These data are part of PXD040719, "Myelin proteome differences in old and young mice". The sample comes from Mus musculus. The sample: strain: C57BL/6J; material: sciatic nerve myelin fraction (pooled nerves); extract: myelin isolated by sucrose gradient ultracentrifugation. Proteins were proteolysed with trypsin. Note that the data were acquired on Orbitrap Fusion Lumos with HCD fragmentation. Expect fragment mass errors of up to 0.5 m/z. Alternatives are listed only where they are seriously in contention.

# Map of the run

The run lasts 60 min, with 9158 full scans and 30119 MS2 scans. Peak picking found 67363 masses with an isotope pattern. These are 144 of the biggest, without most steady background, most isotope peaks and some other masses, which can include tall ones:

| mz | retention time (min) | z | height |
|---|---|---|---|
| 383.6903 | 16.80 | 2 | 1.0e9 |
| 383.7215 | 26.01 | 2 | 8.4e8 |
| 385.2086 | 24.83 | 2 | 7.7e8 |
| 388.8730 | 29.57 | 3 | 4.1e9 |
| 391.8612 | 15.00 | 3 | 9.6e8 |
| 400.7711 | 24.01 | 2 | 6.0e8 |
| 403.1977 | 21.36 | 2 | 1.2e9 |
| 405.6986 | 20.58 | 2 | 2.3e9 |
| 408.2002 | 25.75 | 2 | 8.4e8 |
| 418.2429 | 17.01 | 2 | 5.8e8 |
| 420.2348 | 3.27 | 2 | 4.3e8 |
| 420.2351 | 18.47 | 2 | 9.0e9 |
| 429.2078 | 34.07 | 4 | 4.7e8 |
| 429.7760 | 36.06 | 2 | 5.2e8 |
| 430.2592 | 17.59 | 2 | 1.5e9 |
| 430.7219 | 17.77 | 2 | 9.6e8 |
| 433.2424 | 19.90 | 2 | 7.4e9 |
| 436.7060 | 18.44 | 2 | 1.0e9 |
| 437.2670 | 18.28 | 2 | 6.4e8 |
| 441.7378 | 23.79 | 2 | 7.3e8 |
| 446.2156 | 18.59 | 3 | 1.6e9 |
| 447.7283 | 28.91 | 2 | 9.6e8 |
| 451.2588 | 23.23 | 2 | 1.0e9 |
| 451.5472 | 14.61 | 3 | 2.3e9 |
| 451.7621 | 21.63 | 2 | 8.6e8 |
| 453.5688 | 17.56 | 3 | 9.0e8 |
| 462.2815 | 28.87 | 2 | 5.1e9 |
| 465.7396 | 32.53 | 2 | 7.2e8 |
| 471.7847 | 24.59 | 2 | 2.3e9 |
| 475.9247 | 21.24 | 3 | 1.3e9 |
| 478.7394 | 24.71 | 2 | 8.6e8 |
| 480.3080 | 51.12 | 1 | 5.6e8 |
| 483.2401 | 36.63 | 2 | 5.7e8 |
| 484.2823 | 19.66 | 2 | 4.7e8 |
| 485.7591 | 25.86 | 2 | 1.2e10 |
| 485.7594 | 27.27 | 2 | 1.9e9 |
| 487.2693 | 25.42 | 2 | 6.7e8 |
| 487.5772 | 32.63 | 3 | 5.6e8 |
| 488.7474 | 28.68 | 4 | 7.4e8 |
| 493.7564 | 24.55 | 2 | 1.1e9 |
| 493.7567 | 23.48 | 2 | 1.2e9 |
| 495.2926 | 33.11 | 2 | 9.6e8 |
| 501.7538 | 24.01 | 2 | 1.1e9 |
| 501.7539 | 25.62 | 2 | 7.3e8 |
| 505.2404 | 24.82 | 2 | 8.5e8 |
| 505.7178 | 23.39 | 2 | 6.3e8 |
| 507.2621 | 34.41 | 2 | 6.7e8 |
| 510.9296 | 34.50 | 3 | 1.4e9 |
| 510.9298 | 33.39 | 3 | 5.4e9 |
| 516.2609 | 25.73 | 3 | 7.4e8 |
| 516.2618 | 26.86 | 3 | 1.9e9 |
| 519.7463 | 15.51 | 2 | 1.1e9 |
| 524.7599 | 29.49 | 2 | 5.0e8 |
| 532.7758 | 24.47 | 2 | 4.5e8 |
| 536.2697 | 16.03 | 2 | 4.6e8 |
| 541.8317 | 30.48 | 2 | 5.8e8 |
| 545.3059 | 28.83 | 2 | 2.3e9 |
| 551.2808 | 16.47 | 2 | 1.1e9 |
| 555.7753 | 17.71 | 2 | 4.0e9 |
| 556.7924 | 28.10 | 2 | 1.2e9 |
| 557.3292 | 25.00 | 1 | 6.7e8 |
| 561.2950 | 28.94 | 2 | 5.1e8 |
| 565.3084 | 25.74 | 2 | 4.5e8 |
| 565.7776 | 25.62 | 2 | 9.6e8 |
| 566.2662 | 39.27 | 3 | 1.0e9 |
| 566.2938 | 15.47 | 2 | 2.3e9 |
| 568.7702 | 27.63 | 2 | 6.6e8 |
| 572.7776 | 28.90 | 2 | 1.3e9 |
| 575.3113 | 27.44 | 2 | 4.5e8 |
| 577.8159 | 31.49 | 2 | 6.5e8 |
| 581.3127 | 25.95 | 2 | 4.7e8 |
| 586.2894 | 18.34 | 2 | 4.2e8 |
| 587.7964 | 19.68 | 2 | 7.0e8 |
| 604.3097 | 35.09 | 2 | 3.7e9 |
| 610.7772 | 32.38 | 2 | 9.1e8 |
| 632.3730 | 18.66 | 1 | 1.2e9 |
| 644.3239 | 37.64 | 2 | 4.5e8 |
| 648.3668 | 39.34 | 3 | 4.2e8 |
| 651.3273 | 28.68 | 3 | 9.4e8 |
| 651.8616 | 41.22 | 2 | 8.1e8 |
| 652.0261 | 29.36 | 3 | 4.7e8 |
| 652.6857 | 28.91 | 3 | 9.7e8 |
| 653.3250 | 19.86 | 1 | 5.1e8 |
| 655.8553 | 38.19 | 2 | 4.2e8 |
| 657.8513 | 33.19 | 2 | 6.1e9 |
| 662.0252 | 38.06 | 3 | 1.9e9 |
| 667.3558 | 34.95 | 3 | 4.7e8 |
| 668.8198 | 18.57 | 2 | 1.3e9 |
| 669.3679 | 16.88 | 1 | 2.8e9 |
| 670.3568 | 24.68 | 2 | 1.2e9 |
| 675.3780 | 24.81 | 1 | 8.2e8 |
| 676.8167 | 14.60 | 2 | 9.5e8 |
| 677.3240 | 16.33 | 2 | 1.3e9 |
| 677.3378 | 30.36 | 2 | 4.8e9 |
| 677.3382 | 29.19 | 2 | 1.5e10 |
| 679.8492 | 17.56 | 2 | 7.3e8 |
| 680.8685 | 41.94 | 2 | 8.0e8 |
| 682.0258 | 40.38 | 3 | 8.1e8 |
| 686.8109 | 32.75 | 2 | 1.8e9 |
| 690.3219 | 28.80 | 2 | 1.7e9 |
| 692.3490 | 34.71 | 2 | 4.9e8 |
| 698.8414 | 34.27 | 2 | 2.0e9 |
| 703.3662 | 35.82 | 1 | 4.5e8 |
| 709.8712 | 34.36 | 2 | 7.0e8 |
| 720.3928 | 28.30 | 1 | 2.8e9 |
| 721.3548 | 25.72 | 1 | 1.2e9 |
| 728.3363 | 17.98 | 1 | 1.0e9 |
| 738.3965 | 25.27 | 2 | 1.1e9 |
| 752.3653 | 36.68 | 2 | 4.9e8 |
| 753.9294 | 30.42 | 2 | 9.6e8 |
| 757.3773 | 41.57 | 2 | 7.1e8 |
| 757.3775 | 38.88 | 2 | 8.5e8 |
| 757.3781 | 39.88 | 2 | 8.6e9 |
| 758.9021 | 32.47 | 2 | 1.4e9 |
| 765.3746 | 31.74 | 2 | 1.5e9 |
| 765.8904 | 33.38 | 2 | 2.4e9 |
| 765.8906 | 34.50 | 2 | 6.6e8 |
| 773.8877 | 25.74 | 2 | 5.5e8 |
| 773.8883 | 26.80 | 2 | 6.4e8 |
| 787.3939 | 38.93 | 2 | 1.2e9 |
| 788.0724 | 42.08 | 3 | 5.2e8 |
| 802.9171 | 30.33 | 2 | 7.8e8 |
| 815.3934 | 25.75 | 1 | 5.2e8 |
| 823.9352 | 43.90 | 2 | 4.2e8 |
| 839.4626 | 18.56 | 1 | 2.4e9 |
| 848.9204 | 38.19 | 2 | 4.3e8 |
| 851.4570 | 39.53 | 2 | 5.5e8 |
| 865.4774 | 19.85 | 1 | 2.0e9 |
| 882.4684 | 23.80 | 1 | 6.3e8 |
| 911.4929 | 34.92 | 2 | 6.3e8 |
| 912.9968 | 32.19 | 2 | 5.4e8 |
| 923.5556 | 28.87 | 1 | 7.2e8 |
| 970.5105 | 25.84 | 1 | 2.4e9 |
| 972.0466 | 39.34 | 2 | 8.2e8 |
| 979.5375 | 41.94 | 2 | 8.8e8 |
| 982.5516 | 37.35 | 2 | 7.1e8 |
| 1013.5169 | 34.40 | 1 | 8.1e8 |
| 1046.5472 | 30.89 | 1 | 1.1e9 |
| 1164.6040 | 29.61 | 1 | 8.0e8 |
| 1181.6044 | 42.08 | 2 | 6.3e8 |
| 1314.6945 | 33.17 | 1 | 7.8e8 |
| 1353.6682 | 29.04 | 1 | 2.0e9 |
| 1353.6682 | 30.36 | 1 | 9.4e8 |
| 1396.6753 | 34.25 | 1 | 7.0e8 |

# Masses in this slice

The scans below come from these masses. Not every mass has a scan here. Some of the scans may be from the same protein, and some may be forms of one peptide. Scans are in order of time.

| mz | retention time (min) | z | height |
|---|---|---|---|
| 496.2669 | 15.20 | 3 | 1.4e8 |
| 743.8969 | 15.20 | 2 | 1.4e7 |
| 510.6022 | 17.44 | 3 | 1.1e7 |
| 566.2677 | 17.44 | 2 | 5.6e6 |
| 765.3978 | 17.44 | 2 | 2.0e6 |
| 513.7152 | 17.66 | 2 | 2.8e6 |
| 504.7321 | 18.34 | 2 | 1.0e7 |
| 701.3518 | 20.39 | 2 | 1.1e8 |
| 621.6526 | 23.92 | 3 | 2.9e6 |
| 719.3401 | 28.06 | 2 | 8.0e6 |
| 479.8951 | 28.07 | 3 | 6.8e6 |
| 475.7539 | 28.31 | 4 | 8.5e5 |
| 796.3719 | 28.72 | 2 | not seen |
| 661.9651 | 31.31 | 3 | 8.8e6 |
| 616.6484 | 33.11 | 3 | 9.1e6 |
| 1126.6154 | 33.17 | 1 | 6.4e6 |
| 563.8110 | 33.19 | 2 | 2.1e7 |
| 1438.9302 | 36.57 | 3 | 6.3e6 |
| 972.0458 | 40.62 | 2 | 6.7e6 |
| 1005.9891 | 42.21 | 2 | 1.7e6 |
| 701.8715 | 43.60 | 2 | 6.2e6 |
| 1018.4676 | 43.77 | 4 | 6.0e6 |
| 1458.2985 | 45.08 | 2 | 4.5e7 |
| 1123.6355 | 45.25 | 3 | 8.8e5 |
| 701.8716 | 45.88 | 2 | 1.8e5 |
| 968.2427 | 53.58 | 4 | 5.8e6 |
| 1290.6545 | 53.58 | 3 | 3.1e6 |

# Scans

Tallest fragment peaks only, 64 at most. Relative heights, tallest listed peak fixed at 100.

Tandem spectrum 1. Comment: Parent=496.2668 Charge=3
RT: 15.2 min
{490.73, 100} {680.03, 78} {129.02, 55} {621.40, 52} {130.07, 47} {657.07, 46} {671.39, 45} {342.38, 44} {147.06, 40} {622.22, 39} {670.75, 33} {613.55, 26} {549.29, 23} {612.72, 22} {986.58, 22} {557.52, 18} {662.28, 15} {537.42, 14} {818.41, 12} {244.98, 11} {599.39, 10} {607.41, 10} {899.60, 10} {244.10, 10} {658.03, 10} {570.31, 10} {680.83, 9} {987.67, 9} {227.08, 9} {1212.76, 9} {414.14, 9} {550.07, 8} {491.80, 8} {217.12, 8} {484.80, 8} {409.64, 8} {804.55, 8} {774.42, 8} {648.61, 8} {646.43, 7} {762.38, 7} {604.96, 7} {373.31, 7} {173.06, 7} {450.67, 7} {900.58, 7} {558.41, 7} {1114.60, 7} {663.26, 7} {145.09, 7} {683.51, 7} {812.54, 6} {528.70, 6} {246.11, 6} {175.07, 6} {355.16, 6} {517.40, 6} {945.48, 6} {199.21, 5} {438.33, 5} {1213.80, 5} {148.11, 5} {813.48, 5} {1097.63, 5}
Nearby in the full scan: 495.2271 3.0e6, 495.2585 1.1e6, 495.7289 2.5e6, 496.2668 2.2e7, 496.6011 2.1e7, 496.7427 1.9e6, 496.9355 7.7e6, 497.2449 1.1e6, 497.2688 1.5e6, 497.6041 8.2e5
Peak identities: y1 (147.06); y4 (414.14); y5 (570.31); y6 (683.51); y6²⁺ (342.38); y7 (812.54); y8 (899.60); y9 (986.58); y10 (1114.60); y12²⁺ (680.03); b2 (244.10); b3 (373.31); b9²⁺ (537.42); b11²⁺ (621.40); b12²⁺ (670.75); y1-H2O (129.02); y9-H2O²⁺ (484.80); y10-NH3 (1097.63); y11-H2O²⁺ (613.55); b2-NH3 (227.08); b3-H2O (355.16); y10-NH3²⁺ or y10-H2O²⁺ (549.29); b12-NH3²⁺ or b12-H2O²⁺ (662.28); y8 iso1 (900.58); y9 iso1 (987.67)
Rank 1: KDEQSSELRPAVK [99%]

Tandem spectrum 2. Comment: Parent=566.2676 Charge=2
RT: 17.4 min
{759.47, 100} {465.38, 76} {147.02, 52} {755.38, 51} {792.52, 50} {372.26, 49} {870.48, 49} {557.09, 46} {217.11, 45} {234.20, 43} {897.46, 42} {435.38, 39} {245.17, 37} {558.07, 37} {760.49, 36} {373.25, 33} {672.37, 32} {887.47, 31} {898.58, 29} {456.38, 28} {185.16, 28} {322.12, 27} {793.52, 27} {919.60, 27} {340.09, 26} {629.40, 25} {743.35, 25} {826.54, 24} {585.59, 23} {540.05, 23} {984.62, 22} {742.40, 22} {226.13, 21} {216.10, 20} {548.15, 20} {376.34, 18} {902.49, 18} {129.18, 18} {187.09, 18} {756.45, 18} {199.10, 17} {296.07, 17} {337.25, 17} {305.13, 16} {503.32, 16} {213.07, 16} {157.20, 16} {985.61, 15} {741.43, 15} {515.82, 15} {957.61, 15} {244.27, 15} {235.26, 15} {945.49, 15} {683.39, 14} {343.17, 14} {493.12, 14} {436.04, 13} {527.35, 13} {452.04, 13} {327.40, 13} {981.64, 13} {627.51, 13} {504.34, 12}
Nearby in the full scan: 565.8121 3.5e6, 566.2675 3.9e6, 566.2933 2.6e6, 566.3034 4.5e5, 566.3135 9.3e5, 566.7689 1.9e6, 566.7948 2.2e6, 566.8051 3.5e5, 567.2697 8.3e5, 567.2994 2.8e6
Peak identities: y2 (187.09); y3 (343.17); y4 (456.38); y6 (672.37); y7 (759.47); y8 (887.47); b2 (245.17); b8 (945.49); y7-H2O (741.43); y7-NH3 (742.40); a2 (217.11); precursor-H2O²⁺ (557.09); y7 iso1 (760.49)
Rank 1: DEQSSELRPA [99%]

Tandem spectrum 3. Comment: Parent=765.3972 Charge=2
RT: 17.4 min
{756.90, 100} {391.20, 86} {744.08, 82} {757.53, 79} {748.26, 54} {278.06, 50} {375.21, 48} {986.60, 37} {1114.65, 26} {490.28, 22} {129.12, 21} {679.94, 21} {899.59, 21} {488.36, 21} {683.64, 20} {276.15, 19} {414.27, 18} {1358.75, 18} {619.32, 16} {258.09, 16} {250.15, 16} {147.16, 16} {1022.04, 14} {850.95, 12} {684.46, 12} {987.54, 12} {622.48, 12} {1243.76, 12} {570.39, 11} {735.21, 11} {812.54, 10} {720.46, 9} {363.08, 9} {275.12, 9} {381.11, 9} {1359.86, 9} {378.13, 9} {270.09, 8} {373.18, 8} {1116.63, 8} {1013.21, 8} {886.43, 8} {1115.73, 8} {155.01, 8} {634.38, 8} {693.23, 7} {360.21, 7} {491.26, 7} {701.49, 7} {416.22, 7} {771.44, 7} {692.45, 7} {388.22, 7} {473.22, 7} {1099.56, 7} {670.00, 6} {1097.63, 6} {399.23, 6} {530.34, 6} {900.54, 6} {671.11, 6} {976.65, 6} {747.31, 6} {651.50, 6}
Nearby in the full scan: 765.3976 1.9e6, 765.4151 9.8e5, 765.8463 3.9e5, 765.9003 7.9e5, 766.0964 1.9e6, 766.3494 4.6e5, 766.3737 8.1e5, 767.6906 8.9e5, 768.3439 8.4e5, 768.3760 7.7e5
Compared with scan 1, this peptide measures about 43.00 Da heavier. Shared peaks include that scan's y4, y5, y6, y7, y8, y9, y10 and y12²⁺. Moved by the same mass, divided by the ion's charge: that scan's b3 to 416.22, b12²⁺ to 692.45.
Peak identities: y1 (147.16); y4 (414.27); y5 (570.39); y6 (683.64); y7 (812.54); y8 (899.59); y9 (986.60); y10 (1114.65); y11 (1243.76); y11²⁺ (622.48); y12 (1358.75); y12²⁺ (679.94); b3 (416.22); b9 (1116.63); b12²⁺ (692.45); y1-H2O (129.12); y10-NH3 (1097.63); b2-NH3 (270.09); b3-NH3 (399.23); b9-NH3 (1099.56); a3 (388.22); y8 iso1 (900.54); y9 iso1 (987.54); y10 iso1 (1115.73); y12 iso1 (1359.86)
Rank 1: [Carbamyl]-KDEQSSELRPAVK [90%]

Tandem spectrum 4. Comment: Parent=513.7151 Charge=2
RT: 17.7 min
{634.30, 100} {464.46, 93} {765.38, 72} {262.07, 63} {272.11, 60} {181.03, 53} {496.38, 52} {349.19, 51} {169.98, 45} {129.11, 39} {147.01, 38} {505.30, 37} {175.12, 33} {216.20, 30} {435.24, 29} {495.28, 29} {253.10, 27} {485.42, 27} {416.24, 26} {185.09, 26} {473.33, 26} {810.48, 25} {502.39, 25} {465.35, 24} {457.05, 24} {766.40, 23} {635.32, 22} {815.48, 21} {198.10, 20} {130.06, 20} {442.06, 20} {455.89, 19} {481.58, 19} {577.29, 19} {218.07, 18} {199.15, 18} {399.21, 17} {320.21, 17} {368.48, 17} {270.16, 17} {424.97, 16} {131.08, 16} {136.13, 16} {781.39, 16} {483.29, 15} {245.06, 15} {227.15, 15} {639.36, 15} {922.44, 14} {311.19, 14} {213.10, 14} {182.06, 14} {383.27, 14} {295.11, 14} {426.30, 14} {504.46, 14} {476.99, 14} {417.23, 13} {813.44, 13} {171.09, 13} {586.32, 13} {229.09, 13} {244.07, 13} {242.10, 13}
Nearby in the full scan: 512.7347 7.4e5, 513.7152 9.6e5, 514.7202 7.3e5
Peak identities: y1 (147.01); y2 (262.07); y3 (349.19); y4 (464.46); y5 (577.29); y6 (634.30); y7 (781.39); b7 (765.38); y1-H2O (129.11); b2-NH3 (229.09); a2 (218.07); y4 iso1 (465.35); y6 iso1 (635.32); b7 iso1 (766.40)
Rank 1: NMM[Oxidation]GLDSDK [75%] / NM[Oxidation]MGLDSDK [25%]
Same sequence; the site is what is uncertain.

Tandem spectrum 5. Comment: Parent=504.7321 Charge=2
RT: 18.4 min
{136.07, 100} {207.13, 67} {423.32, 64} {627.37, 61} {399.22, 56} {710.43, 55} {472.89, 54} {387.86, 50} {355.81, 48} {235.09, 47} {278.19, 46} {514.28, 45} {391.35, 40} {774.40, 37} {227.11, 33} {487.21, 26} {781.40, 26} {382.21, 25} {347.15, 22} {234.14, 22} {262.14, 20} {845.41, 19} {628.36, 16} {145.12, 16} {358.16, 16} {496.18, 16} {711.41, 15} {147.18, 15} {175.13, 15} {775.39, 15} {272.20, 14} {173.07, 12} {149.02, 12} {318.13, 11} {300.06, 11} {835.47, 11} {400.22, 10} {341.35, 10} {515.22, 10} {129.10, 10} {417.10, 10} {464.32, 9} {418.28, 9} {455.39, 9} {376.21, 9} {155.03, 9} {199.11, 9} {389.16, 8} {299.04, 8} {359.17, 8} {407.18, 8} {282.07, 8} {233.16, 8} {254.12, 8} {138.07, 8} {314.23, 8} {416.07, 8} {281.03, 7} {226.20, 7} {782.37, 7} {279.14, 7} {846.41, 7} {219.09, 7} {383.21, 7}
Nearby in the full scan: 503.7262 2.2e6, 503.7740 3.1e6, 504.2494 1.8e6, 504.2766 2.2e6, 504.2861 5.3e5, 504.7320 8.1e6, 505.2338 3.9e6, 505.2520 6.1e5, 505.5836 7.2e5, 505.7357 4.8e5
Peak identities: y1 (175.13); y2 (262.14); y3 (399.22); y4 (514.28); y5 (627.37); y5²⁺ (314.23); y6 (774.40); y6²⁺ (387.86); y7 (845.41); y7²⁺ (423.32); b2 (235.09); b3 (382.21); a2 (207.13); b3 iso1 (383.21); y3 iso1 (400.22); y4 iso1 (515.22); y5 iso1 (628.36); y6 iso1 (775.39); y7 iso1 (846.41)
Rank 1: YAM[Oxidation]LDHSR [99%]

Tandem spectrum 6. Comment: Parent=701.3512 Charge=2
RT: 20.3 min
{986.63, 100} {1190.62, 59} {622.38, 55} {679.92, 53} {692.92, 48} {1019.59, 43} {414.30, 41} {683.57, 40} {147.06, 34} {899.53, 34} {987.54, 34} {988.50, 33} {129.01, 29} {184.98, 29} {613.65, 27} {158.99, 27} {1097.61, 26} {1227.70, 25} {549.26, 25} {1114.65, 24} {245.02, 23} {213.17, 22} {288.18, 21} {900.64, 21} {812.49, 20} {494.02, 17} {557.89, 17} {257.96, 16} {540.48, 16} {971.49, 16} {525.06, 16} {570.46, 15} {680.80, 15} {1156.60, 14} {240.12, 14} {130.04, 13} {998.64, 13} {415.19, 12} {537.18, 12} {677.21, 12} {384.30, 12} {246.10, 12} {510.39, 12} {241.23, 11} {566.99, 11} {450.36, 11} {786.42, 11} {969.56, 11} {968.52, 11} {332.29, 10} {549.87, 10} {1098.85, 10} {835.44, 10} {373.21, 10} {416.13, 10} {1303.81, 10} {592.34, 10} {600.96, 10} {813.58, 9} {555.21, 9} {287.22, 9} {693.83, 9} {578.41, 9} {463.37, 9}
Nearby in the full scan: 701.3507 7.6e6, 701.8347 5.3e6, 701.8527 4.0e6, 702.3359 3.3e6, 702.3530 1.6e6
Against scan 3, the neutral mass is about 128.09 Da lighter. Shared peaks include scan 3's y4, y5, y6, y7, y8, y9, y10 and y11²⁺. Shifted by that mass: that scan's b3 to 288.18 (b2 here).
Peak identities: y1 (147.06); y4 (414.30); y5 (570.46); y6 (683.57); y7 (812.49); y8 (899.53); y8²⁺ (450.36); y9 (986.63); y9²⁺ (494.02); y10 (1114.65); y10²⁺ (557.89); y11²⁺ (622.38); b1 (158.99); b2 (288.18); b3 (416.13); b10 (1156.60); y9-NH3 (969.56); y10-NH3 (1097.61); b8-NH3 (971.49); y4 iso1 (415.19); y7 iso1 (813.58); y8 iso1 (900.64); y9 iso1 (987.54)
Rank 1: [Carbamyl]-DEQSSELRPAVK [85%]

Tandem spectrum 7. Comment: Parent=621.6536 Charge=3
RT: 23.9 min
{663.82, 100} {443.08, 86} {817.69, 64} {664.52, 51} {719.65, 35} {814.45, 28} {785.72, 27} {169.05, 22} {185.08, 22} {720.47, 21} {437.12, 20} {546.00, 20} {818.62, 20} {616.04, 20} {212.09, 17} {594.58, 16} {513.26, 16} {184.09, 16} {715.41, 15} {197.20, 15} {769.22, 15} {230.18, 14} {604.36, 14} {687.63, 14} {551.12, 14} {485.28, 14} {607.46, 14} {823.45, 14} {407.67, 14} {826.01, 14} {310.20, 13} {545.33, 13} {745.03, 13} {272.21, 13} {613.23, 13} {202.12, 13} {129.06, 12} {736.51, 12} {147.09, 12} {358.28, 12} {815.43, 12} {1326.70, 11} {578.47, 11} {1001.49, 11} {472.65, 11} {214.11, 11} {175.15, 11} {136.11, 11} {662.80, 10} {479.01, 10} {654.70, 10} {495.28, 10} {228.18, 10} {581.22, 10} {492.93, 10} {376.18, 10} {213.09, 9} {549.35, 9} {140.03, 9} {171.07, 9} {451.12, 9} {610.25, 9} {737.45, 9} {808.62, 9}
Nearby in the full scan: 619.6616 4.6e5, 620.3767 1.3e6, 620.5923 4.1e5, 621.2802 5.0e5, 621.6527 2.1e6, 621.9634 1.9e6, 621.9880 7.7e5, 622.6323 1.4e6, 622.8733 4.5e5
Peak identities: y1 (147.09); y5 (578.47); y6 (715.41); y8²⁺ (472.65); y9²⁺ (546.00); y10²⁺ (581.22); y11²⁺ (662.80); y12²⁺ (719.65); y13²⁺ (769.22); y13³⁺ (513.26); y14²⁺ (817.69); y1-H2O (129.06); b2-H2O (212.09); b3-NH3 (310.20); a2 (202.12); b2 or y2-H2O (230.18); y6²⁺ or y9-H2O³⁺ (358.28); b14²⁺ or y14-H2O²⁺ (808.62); precursor-H2O³⁺ (616.04); imm Y (136.11)
Rank 1: QTPVLYAM[Oxidation]LDHSRSTK [99%]

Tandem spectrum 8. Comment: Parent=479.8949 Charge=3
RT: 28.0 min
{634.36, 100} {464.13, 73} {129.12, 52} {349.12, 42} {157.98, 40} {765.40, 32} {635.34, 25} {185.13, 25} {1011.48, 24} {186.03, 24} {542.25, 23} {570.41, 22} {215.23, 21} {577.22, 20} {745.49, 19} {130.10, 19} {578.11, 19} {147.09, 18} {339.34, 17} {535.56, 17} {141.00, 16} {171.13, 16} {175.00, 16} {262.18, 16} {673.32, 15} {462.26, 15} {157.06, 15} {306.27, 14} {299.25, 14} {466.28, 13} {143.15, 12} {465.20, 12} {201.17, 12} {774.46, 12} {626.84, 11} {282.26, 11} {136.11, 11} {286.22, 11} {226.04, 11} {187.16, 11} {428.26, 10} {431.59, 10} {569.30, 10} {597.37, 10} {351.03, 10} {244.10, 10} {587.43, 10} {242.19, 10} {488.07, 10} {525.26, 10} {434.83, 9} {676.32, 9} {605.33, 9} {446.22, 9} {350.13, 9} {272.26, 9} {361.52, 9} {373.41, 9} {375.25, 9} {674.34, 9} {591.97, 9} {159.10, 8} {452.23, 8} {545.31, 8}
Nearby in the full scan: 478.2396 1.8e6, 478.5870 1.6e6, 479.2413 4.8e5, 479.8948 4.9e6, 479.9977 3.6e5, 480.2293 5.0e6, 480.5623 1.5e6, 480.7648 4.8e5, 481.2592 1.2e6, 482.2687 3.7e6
Peak identities: y1 (147.09); y2 (262.18); y3 (349.12); y4 (464.13); y5 (577.22); y6 (634.36); y7 (765.40); y9 (1011.48); y10²⁺ (570.41); y11²⁺ (626.84); b5 (542.25); b6 (673.32); b10²⁺ (545.31); y1-H2O (129.12); y2-H2O (244.10); b5-NH3 (525.26); a2 (157.98); y3 iso1 (350.13); y4 iso1 (465.20); y6 iso1 (635.34); b6 iso1 (674.34)
Rank 1: NALKN[Deamidated]MMGLDSDK [98%]

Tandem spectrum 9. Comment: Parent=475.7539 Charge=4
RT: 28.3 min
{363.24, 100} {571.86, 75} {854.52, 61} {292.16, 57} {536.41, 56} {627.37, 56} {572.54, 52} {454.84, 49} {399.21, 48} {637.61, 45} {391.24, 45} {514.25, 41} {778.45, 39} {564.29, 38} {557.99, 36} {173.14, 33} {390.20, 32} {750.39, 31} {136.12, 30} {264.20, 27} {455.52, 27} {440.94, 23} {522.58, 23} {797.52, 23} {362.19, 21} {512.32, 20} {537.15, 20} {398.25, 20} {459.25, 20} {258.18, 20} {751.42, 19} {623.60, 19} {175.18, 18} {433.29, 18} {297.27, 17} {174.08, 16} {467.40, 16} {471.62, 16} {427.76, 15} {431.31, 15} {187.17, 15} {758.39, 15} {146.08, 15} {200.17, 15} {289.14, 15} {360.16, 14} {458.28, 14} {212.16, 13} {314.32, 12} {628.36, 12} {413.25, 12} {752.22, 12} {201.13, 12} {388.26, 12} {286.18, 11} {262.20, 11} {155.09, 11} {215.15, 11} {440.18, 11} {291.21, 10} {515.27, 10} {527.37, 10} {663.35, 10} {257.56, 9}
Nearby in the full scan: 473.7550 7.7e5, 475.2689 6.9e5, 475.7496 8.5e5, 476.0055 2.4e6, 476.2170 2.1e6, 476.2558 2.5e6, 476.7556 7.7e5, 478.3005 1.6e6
Compared with scan 5, this peptide measures about 891.54 Da heavier. Shared peaks include that scan's y1, y2, y3, y4, y5 and y5²⁺.
Peak identities: y1 (175.18); y2 (262.20); y3 (399.21); y4 (514.25); y5 (627.37); y5²⁺ (314.32); y6 (758.39); b7²⁺ (398.25); b8²⁺ (454.84); b9²⁺ (536.41); b10²⁺ (571.86); b11²⁺ (637.61); imm Y (136.12); y4 iso1 (515.27); y5 iso1 (628.36)
Rank 1: RGRQTPVLYAMLDHSR [99%]

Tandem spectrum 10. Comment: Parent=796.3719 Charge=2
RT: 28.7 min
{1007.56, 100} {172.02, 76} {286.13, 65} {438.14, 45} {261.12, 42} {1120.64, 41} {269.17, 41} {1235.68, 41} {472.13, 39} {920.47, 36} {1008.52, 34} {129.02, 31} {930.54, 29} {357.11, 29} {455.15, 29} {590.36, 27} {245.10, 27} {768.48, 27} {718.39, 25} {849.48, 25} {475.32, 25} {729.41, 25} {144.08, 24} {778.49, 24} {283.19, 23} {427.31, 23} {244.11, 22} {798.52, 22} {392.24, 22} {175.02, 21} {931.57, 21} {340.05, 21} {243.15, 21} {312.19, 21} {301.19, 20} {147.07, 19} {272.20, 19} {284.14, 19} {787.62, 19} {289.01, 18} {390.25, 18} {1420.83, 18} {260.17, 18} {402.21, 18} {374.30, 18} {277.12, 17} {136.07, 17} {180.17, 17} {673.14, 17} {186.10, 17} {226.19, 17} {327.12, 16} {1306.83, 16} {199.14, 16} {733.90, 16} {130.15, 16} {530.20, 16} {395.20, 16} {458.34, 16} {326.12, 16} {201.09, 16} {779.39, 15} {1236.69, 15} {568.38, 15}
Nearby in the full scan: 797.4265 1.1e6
Peak identities: y1 (147.07); y2 (261.12); y3 (374.30); y4 (475.32); y5 (590.36); y6 (718.39); y7 (849.48); y8 (920.47); y9 (1007.56); y10 (1120.64); y11 (1235.68); y12 (1306.83); y13 (1420.83); b1 (172.02); b2 (286.13); b3 (357.11); b4 (472.13); y1-H2O (129.02); y2-H2O (243.15); y2-NH3 (244.11); y4-NH3 (458.34); b2-NH3 (269.17); b3-NH3 (340.05); b4-NH3 (455.15); b5-NH3 (568.38); a1 (144.08); precursor-H2O²⁺ (787.62); y9 iso1 (1008.52); y11 iso1 (1236.69)
Rank 1: [Carbamyl]-QNADISAMQDTINK [85%]

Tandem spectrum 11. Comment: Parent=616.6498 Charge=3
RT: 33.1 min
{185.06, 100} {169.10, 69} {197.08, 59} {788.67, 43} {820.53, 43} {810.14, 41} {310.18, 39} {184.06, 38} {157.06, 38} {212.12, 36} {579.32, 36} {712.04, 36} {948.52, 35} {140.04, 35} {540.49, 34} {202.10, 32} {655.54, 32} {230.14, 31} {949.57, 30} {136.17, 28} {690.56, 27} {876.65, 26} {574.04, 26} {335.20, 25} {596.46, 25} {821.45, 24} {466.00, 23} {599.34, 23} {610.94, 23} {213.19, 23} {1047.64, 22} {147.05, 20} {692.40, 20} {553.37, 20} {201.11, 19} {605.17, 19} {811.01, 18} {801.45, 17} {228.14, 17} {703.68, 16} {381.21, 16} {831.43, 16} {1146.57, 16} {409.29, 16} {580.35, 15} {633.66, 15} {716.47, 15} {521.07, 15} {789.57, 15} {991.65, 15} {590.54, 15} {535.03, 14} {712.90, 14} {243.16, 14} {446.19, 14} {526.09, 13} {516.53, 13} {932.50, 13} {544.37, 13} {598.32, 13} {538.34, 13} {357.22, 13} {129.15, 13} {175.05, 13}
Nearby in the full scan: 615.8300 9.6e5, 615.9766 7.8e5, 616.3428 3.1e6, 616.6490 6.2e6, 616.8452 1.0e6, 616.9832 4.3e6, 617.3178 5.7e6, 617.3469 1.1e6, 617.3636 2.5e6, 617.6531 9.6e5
Against scan 7, the neutral mass is about 15.01 Da lighter. Recurring here: scan 7's y1. Moved by the same mass, divided by the ion's charge: scan 7's y9²⁺ to 538.34, y11²⁺ to 655.54, y12²⁺ to 712.04, y14²⁺ to 810.14.
Peak identities: y1 (147.05); y3 (335.20); y5 (579.32); y6 (716.47); y7 (831.43); y9²⁺ (538.34); y10 (1146.57); y11²⁺ (655.54); y12²⁺ (712.04); y14²⁺ (810.14); y14³⁺ (540.49); b2 (230.14); y1-H2O (129.15); b2-H2O (212.12); b4-NH3 (409.29); a2 (202.10); y10²⁺ or y15³⁺ (574.04); precursor-H2O³⁺ (610.94); imm Y (136.17); y5 iso1 (580.35)
Rank 1: QTPVLYAMLDHSR[Deamidated]STK [90%]

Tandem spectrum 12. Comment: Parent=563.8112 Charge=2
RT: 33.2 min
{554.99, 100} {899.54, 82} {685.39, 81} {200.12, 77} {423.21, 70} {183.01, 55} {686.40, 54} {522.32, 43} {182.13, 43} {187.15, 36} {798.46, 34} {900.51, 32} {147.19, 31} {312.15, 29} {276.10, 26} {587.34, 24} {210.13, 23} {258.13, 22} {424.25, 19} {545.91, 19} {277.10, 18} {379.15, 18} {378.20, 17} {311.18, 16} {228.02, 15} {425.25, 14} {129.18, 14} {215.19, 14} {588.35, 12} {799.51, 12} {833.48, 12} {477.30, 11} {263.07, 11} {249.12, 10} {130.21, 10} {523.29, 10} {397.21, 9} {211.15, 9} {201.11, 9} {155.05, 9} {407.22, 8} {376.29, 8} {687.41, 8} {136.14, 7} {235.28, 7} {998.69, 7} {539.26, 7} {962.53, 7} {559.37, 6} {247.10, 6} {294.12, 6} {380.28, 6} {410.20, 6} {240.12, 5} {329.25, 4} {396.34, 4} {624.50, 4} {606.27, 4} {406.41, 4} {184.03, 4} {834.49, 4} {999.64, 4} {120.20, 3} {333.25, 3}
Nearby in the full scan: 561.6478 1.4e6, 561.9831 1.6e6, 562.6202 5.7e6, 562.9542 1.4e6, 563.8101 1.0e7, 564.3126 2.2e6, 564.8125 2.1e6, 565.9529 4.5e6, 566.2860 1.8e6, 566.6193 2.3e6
Peak identities: y1 (147.19); y2 (276.10); y3 (423.21); y4 (522.32); y5 (685.39); y6 (798.46); y7 (899.54); y8 (998.69); b2 (228.02); b3 (329.25); y1-H2O (129.18); y2-H2O (258.13); b2-H2O (210.13); b3-H2O (311.18); b3-NH3 (312.15); b5-H2O (587.34); b7-H2O (833.48); b8-H2O (962.53); a2 (200.12); precursor-H2O²⁺ (554.99); imm F (120.20); imm Y (136.14); y4 iso1 (523.29); y6 iso1 (799.51); y7 iso1 (900.51); y8 iso1 (999.64)
Rank 1: QVTLYVFEK [99%]

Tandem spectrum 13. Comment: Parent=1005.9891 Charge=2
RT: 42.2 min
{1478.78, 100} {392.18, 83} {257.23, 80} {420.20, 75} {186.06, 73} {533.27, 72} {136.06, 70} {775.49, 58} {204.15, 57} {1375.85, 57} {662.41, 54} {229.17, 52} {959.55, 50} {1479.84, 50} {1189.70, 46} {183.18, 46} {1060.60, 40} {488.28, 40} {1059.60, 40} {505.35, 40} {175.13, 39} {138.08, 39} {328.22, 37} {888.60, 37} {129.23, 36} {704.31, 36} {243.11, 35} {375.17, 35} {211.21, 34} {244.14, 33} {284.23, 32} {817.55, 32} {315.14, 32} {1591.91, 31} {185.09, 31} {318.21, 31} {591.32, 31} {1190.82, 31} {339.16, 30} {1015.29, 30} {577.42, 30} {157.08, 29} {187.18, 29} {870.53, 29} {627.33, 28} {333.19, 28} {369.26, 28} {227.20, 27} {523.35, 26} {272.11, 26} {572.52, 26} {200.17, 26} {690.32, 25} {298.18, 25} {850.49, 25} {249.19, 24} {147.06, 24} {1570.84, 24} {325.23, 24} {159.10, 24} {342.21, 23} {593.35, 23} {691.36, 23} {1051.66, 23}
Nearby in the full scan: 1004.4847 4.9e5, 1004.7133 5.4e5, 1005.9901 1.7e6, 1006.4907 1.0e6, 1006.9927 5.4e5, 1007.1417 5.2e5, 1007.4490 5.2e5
Peak identities: y1 (147.06); y2 (204.15); y3 (333.19); y6 (662.41); y7 (775.49); y8 (888.60); y9 (959.55); y10 (1060.60); y11 (1189.70); y13 (1375.85); y14 (1478.78); y15 (1591.91); b2 (129.23); b3 (186.06); b4 (257.23); b5 (420.20); y8-H2O (870.53); y5 or b6 (533.27); imm Y (136.06); y11 iso1 (1190.82); y14 iso1 (1479.84)
Rank 1: GAGAYICGEETALIESIEGK [99%]

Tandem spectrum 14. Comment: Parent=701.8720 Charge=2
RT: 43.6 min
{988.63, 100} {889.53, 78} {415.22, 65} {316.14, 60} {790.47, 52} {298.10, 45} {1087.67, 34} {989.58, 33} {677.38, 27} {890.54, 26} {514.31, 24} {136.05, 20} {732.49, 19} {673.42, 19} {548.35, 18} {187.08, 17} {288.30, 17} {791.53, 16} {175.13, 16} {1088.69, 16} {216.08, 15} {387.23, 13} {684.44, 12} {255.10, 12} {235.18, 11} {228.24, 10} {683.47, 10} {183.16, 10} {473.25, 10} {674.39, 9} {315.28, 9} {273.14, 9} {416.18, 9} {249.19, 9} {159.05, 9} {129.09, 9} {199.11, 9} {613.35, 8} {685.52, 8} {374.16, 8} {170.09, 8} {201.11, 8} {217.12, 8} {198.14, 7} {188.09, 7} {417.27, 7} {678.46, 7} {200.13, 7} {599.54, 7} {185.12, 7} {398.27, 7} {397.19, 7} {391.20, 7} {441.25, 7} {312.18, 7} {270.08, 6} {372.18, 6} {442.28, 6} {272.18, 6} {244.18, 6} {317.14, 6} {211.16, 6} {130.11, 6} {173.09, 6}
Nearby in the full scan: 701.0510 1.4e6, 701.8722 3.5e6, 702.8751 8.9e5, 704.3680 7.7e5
Peak identities: y1 (175.13); y2 (288.30); y3 (417.27); y4 (548.35); y5 (677.38); y6 (790.47); y7 (889.53); y8 (988.63); y9 (1087.67); b2 (188.09); b3 (316.14); b4 (415.22); b5 (514.31); b6 (613.35); b2-H2O (170.09); b3-H2O (298.10); b4-H2O (397.19); b4-NH3 (398.27); a4 (387.23); b4 iso1 (416.18); y5 iso1 (678.46); y6 iso1 (791.53); y7 iso1 (890.54); y8 iso1 (989.58); y9 iso1 (1088.69)
Rank 1: [Carbamyl]-GSQVVVIEMELR [85%]

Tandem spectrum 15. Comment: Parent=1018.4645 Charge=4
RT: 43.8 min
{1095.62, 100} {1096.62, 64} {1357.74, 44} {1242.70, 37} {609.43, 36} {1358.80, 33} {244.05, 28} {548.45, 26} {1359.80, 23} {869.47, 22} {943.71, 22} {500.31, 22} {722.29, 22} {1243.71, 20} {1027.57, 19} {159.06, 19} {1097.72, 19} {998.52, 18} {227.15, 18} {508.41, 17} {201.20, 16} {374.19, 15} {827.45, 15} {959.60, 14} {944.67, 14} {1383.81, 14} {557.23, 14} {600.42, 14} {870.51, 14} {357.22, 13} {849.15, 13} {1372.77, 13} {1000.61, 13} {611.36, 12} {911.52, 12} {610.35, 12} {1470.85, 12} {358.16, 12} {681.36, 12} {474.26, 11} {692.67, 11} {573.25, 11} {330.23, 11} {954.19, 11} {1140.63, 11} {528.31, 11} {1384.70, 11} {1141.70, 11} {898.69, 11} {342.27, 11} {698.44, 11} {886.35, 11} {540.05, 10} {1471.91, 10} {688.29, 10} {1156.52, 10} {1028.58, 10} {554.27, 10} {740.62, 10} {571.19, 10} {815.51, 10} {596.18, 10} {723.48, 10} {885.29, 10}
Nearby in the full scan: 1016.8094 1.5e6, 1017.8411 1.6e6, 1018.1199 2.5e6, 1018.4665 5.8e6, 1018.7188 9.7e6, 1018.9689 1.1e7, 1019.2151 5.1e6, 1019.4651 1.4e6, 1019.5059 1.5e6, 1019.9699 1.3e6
Peak identities: y4 (508.41); y5 (609.43); y7 (869.47); y8 (998.52); y9 (1095.62); y9²⁺ (548.45); y10 (1242.70); y11 (1357.74); y12 (1470.85); b2 (201.20); b5 (500.31); b7 (698.44); b8 (827.45); b10 (1027.57); b11 (1140.63); b13 (1383.81); b7-NH3 (681.36); y5 iso1 (610.35); b10 iso1 (1028.58); y9 iso1 (1096.62); y10 iso1 (1243.71); y11 iso1 (1358.80); b13 iso1 (1384.70); y12 iso1 (1471.91)
Rank 1: SLGQNPTEAELQDMINEVDADGN[Deamidated]GTIDFPEFLTMMAR [30%] / SLGQNPTEAELQDMIN[Deamidated]EVDADGNGTIDFPEFLTMMAR [5%] / SLGQNPTEAELQ[Deamidated]DMINEVDADGNGTIDFPEFLTMMAR [5%]
Same sequence; the site is what is uncertain.

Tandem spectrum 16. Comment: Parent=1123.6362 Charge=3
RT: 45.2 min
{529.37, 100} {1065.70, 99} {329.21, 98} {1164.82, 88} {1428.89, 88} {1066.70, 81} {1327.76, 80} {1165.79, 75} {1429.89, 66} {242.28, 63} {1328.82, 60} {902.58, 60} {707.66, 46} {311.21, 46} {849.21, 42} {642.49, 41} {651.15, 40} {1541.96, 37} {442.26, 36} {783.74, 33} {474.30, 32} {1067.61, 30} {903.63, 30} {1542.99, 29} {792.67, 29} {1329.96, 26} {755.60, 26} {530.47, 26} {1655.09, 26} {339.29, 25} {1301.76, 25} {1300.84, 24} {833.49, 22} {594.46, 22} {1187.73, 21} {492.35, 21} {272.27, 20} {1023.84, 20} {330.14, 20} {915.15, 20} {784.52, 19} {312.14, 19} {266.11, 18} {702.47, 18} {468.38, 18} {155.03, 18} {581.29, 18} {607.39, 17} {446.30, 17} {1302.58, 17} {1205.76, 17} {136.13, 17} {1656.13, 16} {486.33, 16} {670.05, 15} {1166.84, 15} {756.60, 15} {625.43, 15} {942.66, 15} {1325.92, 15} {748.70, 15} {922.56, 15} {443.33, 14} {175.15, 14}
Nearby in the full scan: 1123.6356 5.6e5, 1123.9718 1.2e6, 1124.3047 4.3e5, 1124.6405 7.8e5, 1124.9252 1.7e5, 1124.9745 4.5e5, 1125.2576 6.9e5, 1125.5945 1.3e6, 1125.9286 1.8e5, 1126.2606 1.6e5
Peak identities: y1 (175.15); y2 (272.27); y4 (442.26); y5 (529.37); y6 (642.49); y7 (755.60); y8 (902.58); y9 (1065.70); y10 (1164.82); y11 (1327.76); y12 (1428.89); y13 (1541.96); y14 (1655.09); b2 (242.28); b4 (492.35); b6 (702.47); b7 (833.49); b11²⁺ (594.46); b12 (1300.84); b12²⁺ (651.15); b13²⁺ (707.66); y6-NH3 (625.43); b4-H2O (474.30); b15-H2O²⁺ (792.67); b16-H2O²⁺ (849.21); y3-H2O or b3-H2O (311.21); y3 or b3 (329.21); b11 or y21-H2O²⁺ (1187.73); imm Y (136.13); y4 iso1 (443.33); y5 iso1 (530.47); y7 iso1 (756.60); y8 iso1 (903.63); y9 iso1 (1066.70); y10 iso1 (1165.79); b12 iso1 (1301.76); y11 iso1 (1328.82); y12 iso1 (1429.89); y13 iso1 (1542.99); y14 iso1 (1656.13)
Rank 1: IQSYPLMGSPLLITSILLTYVYFILSLGPR [99%]

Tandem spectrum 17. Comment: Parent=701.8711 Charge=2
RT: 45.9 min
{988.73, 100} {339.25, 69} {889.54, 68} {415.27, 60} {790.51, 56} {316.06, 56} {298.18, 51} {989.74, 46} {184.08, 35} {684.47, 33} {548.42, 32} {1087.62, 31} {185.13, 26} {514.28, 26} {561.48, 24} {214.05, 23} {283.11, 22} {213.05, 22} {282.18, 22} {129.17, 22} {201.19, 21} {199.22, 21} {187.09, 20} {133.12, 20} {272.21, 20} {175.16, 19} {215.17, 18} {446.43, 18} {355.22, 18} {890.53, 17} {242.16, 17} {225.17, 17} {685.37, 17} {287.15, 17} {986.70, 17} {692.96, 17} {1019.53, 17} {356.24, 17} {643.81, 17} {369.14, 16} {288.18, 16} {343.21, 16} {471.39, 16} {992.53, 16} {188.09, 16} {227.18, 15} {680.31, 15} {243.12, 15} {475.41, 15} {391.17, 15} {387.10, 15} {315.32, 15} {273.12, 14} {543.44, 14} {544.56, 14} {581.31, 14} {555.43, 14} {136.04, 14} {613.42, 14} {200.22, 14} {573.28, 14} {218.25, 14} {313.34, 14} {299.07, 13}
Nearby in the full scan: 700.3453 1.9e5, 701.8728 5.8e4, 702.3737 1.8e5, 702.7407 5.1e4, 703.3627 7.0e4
The same precursor as scan 14, but 2 min later. Recurring here: scan 14's b5, b6, y1, y4, y6, y7, y8 and y9.
Peak identities: y1 (175.16); y4 (548.42); y6 (790.51); y7 (889.54); y8 (988.73); y9 (1087.62); b3 (316.06); b4 (415.27); b5 (514.28); b6 (613.42); b9 (986.70); b3-H2O (298.18); precursor-H2O²⁺ (692.96); y7 iso1 (890.53); y8 iso1 (989.74)
Rank 1: [Carbamyl]-GSQVVVIEMELR [85%]

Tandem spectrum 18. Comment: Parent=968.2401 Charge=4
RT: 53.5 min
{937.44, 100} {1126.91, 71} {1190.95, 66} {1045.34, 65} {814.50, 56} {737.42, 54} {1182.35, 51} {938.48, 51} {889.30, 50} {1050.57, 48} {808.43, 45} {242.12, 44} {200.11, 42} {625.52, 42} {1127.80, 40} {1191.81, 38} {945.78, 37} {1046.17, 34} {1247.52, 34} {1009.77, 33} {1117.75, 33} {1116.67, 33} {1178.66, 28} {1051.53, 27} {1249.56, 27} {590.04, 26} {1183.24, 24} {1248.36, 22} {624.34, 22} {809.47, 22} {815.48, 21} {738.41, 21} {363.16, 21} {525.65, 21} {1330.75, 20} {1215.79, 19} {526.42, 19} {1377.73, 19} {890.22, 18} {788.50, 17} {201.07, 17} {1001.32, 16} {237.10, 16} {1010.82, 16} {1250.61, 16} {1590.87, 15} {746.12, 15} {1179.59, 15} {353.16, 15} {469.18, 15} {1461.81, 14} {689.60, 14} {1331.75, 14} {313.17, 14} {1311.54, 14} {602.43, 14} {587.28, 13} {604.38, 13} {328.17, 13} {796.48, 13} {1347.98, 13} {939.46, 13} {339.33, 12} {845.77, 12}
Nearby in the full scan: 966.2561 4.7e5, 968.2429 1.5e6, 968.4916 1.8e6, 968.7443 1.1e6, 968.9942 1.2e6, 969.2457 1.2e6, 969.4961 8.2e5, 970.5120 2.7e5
Peak identities: y6 (602.43); y8 (814.50); y11 (1116.67); y12 (1215.79); y13 (1330.75); y14 (1461.81); y15 (1590.87); y16²⁺ (845.77); y17²⁺ (889.30); y18²⁺ (945.78); y19²⁺ (1009.77); y21²⁺ (1126.91); y22²⁺ (1190.95); y23²⁺ (1247.52); y24²⁺ (1311.54); b2 (237.10); b5 (624.34); b6 (737.42); b7 (808.43); b8 (937.44); b8²⁺ (469.18); b9 (1050.57); b10 (1178.66); b10²⁺ (590.04); b11 (1249.56); b11²⁺ (625.52); b12²⁺ (689.60); b13²⁺ (746.12); y20²⁺ or y29³⁺ (1045.34); b12 or b24²⁺ (1377.73); b6 iso1 (738.41); b7 iso1 (809.47); y8 iso1 (815.48); b8 iso1 (938.48); b9 iso1 (1051.53); b10 iso1 (1179.59); b11 iso1 (1250.61); y13 iso1 (1331.75)
Rank 1: VHEEEIAELQAQIQYAQISVEMDVSSKPDLSAALK [99%]

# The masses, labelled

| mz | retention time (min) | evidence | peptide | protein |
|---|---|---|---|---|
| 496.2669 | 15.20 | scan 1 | KDEQSSELRPAVK | Mpz |
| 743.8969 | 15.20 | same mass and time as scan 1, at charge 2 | KDEQSSELRPAVK | Mpz |
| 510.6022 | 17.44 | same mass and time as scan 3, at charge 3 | [Carbamyl]-KDEQSSELRPAVK | Mpz |
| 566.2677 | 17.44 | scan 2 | DEQSSELRPA | Mpz |
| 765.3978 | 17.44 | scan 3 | [Carbamyl]-KDEQSSELRPAVK | Mpz |
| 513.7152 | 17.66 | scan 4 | NMM[Oxidation]GLDSDK (site uncertain) | Mpz |
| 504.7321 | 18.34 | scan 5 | YAM[Oxidation]LDHSR | Mpz |
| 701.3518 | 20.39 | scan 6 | [Carbamyl]-DEQSSELRPAVK | Mpz |
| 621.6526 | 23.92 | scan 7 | QTPVLYAM[Oxidation]LDHSRSTK | Mpz |
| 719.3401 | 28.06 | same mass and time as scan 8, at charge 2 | NALKN[Deamidated]MMGLDSDK | Mpz |
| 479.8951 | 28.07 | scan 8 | NALKN[Deamidated]MMGLDSDK | Mpz |
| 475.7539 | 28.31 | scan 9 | RGRQTPVLYAMLDHSR | Mpz |
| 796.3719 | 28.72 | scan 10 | [Carbamyl]-QNADISAMQDTINK | Nefl |
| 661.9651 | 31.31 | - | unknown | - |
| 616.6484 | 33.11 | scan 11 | QTPVLYAMLDHSR[Deamidated]STK | Mpz |
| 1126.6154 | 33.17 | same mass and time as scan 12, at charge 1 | QVTLYVFEK | Mpz |
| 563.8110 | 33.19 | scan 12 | QVTLYVFEK | Mpz |
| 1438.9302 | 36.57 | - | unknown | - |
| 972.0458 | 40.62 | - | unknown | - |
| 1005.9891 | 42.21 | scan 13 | GAGAYICGEETALIESIEGK | Ndufv1 |
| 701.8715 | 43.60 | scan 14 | [Carbamyl]-GSQVVVIEMELR | Mpz |
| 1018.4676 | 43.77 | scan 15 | SLGQNPTEAELQDMINEVDADGN[Deamidated]GTIDFPEFLTMMAR (only a guess) | Calm1, if the peptide is right |
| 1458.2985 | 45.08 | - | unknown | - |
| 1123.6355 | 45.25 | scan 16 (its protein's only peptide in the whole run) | IQSYPLMGSPLLITSILLTYVYFILSLGPR | Elovl1 (rests on one peptide) |
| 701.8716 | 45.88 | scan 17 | [Carbamyl]-GSQVVVIEMELR | Mpz |
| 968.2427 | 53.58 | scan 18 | VHEEEIAELQAQIQYAQISVEMDVSSKPDLSAALK | Nefl |
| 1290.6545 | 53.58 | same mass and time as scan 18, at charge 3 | VHEEEIAELQAQIQYAQISVEMDVSSKPDLSAALK | Nefl |

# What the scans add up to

- Scans 1, 2, 3, 4, 5, 6, 7, 8, 9, 11, 12, 14 and 17: 10 peptides of Myelin protein P0 (Mpz, A0A5F8MPM4). These scans cover residues 141-149, 212-230, 267-291 and 300-312 of its 312 residues.
- Scans 10 and 18: 2 peptides of Neurofilament light polypeptide (Nefl, P08551). These scans cover residues 226-260 and 341-354 of its 543 residues.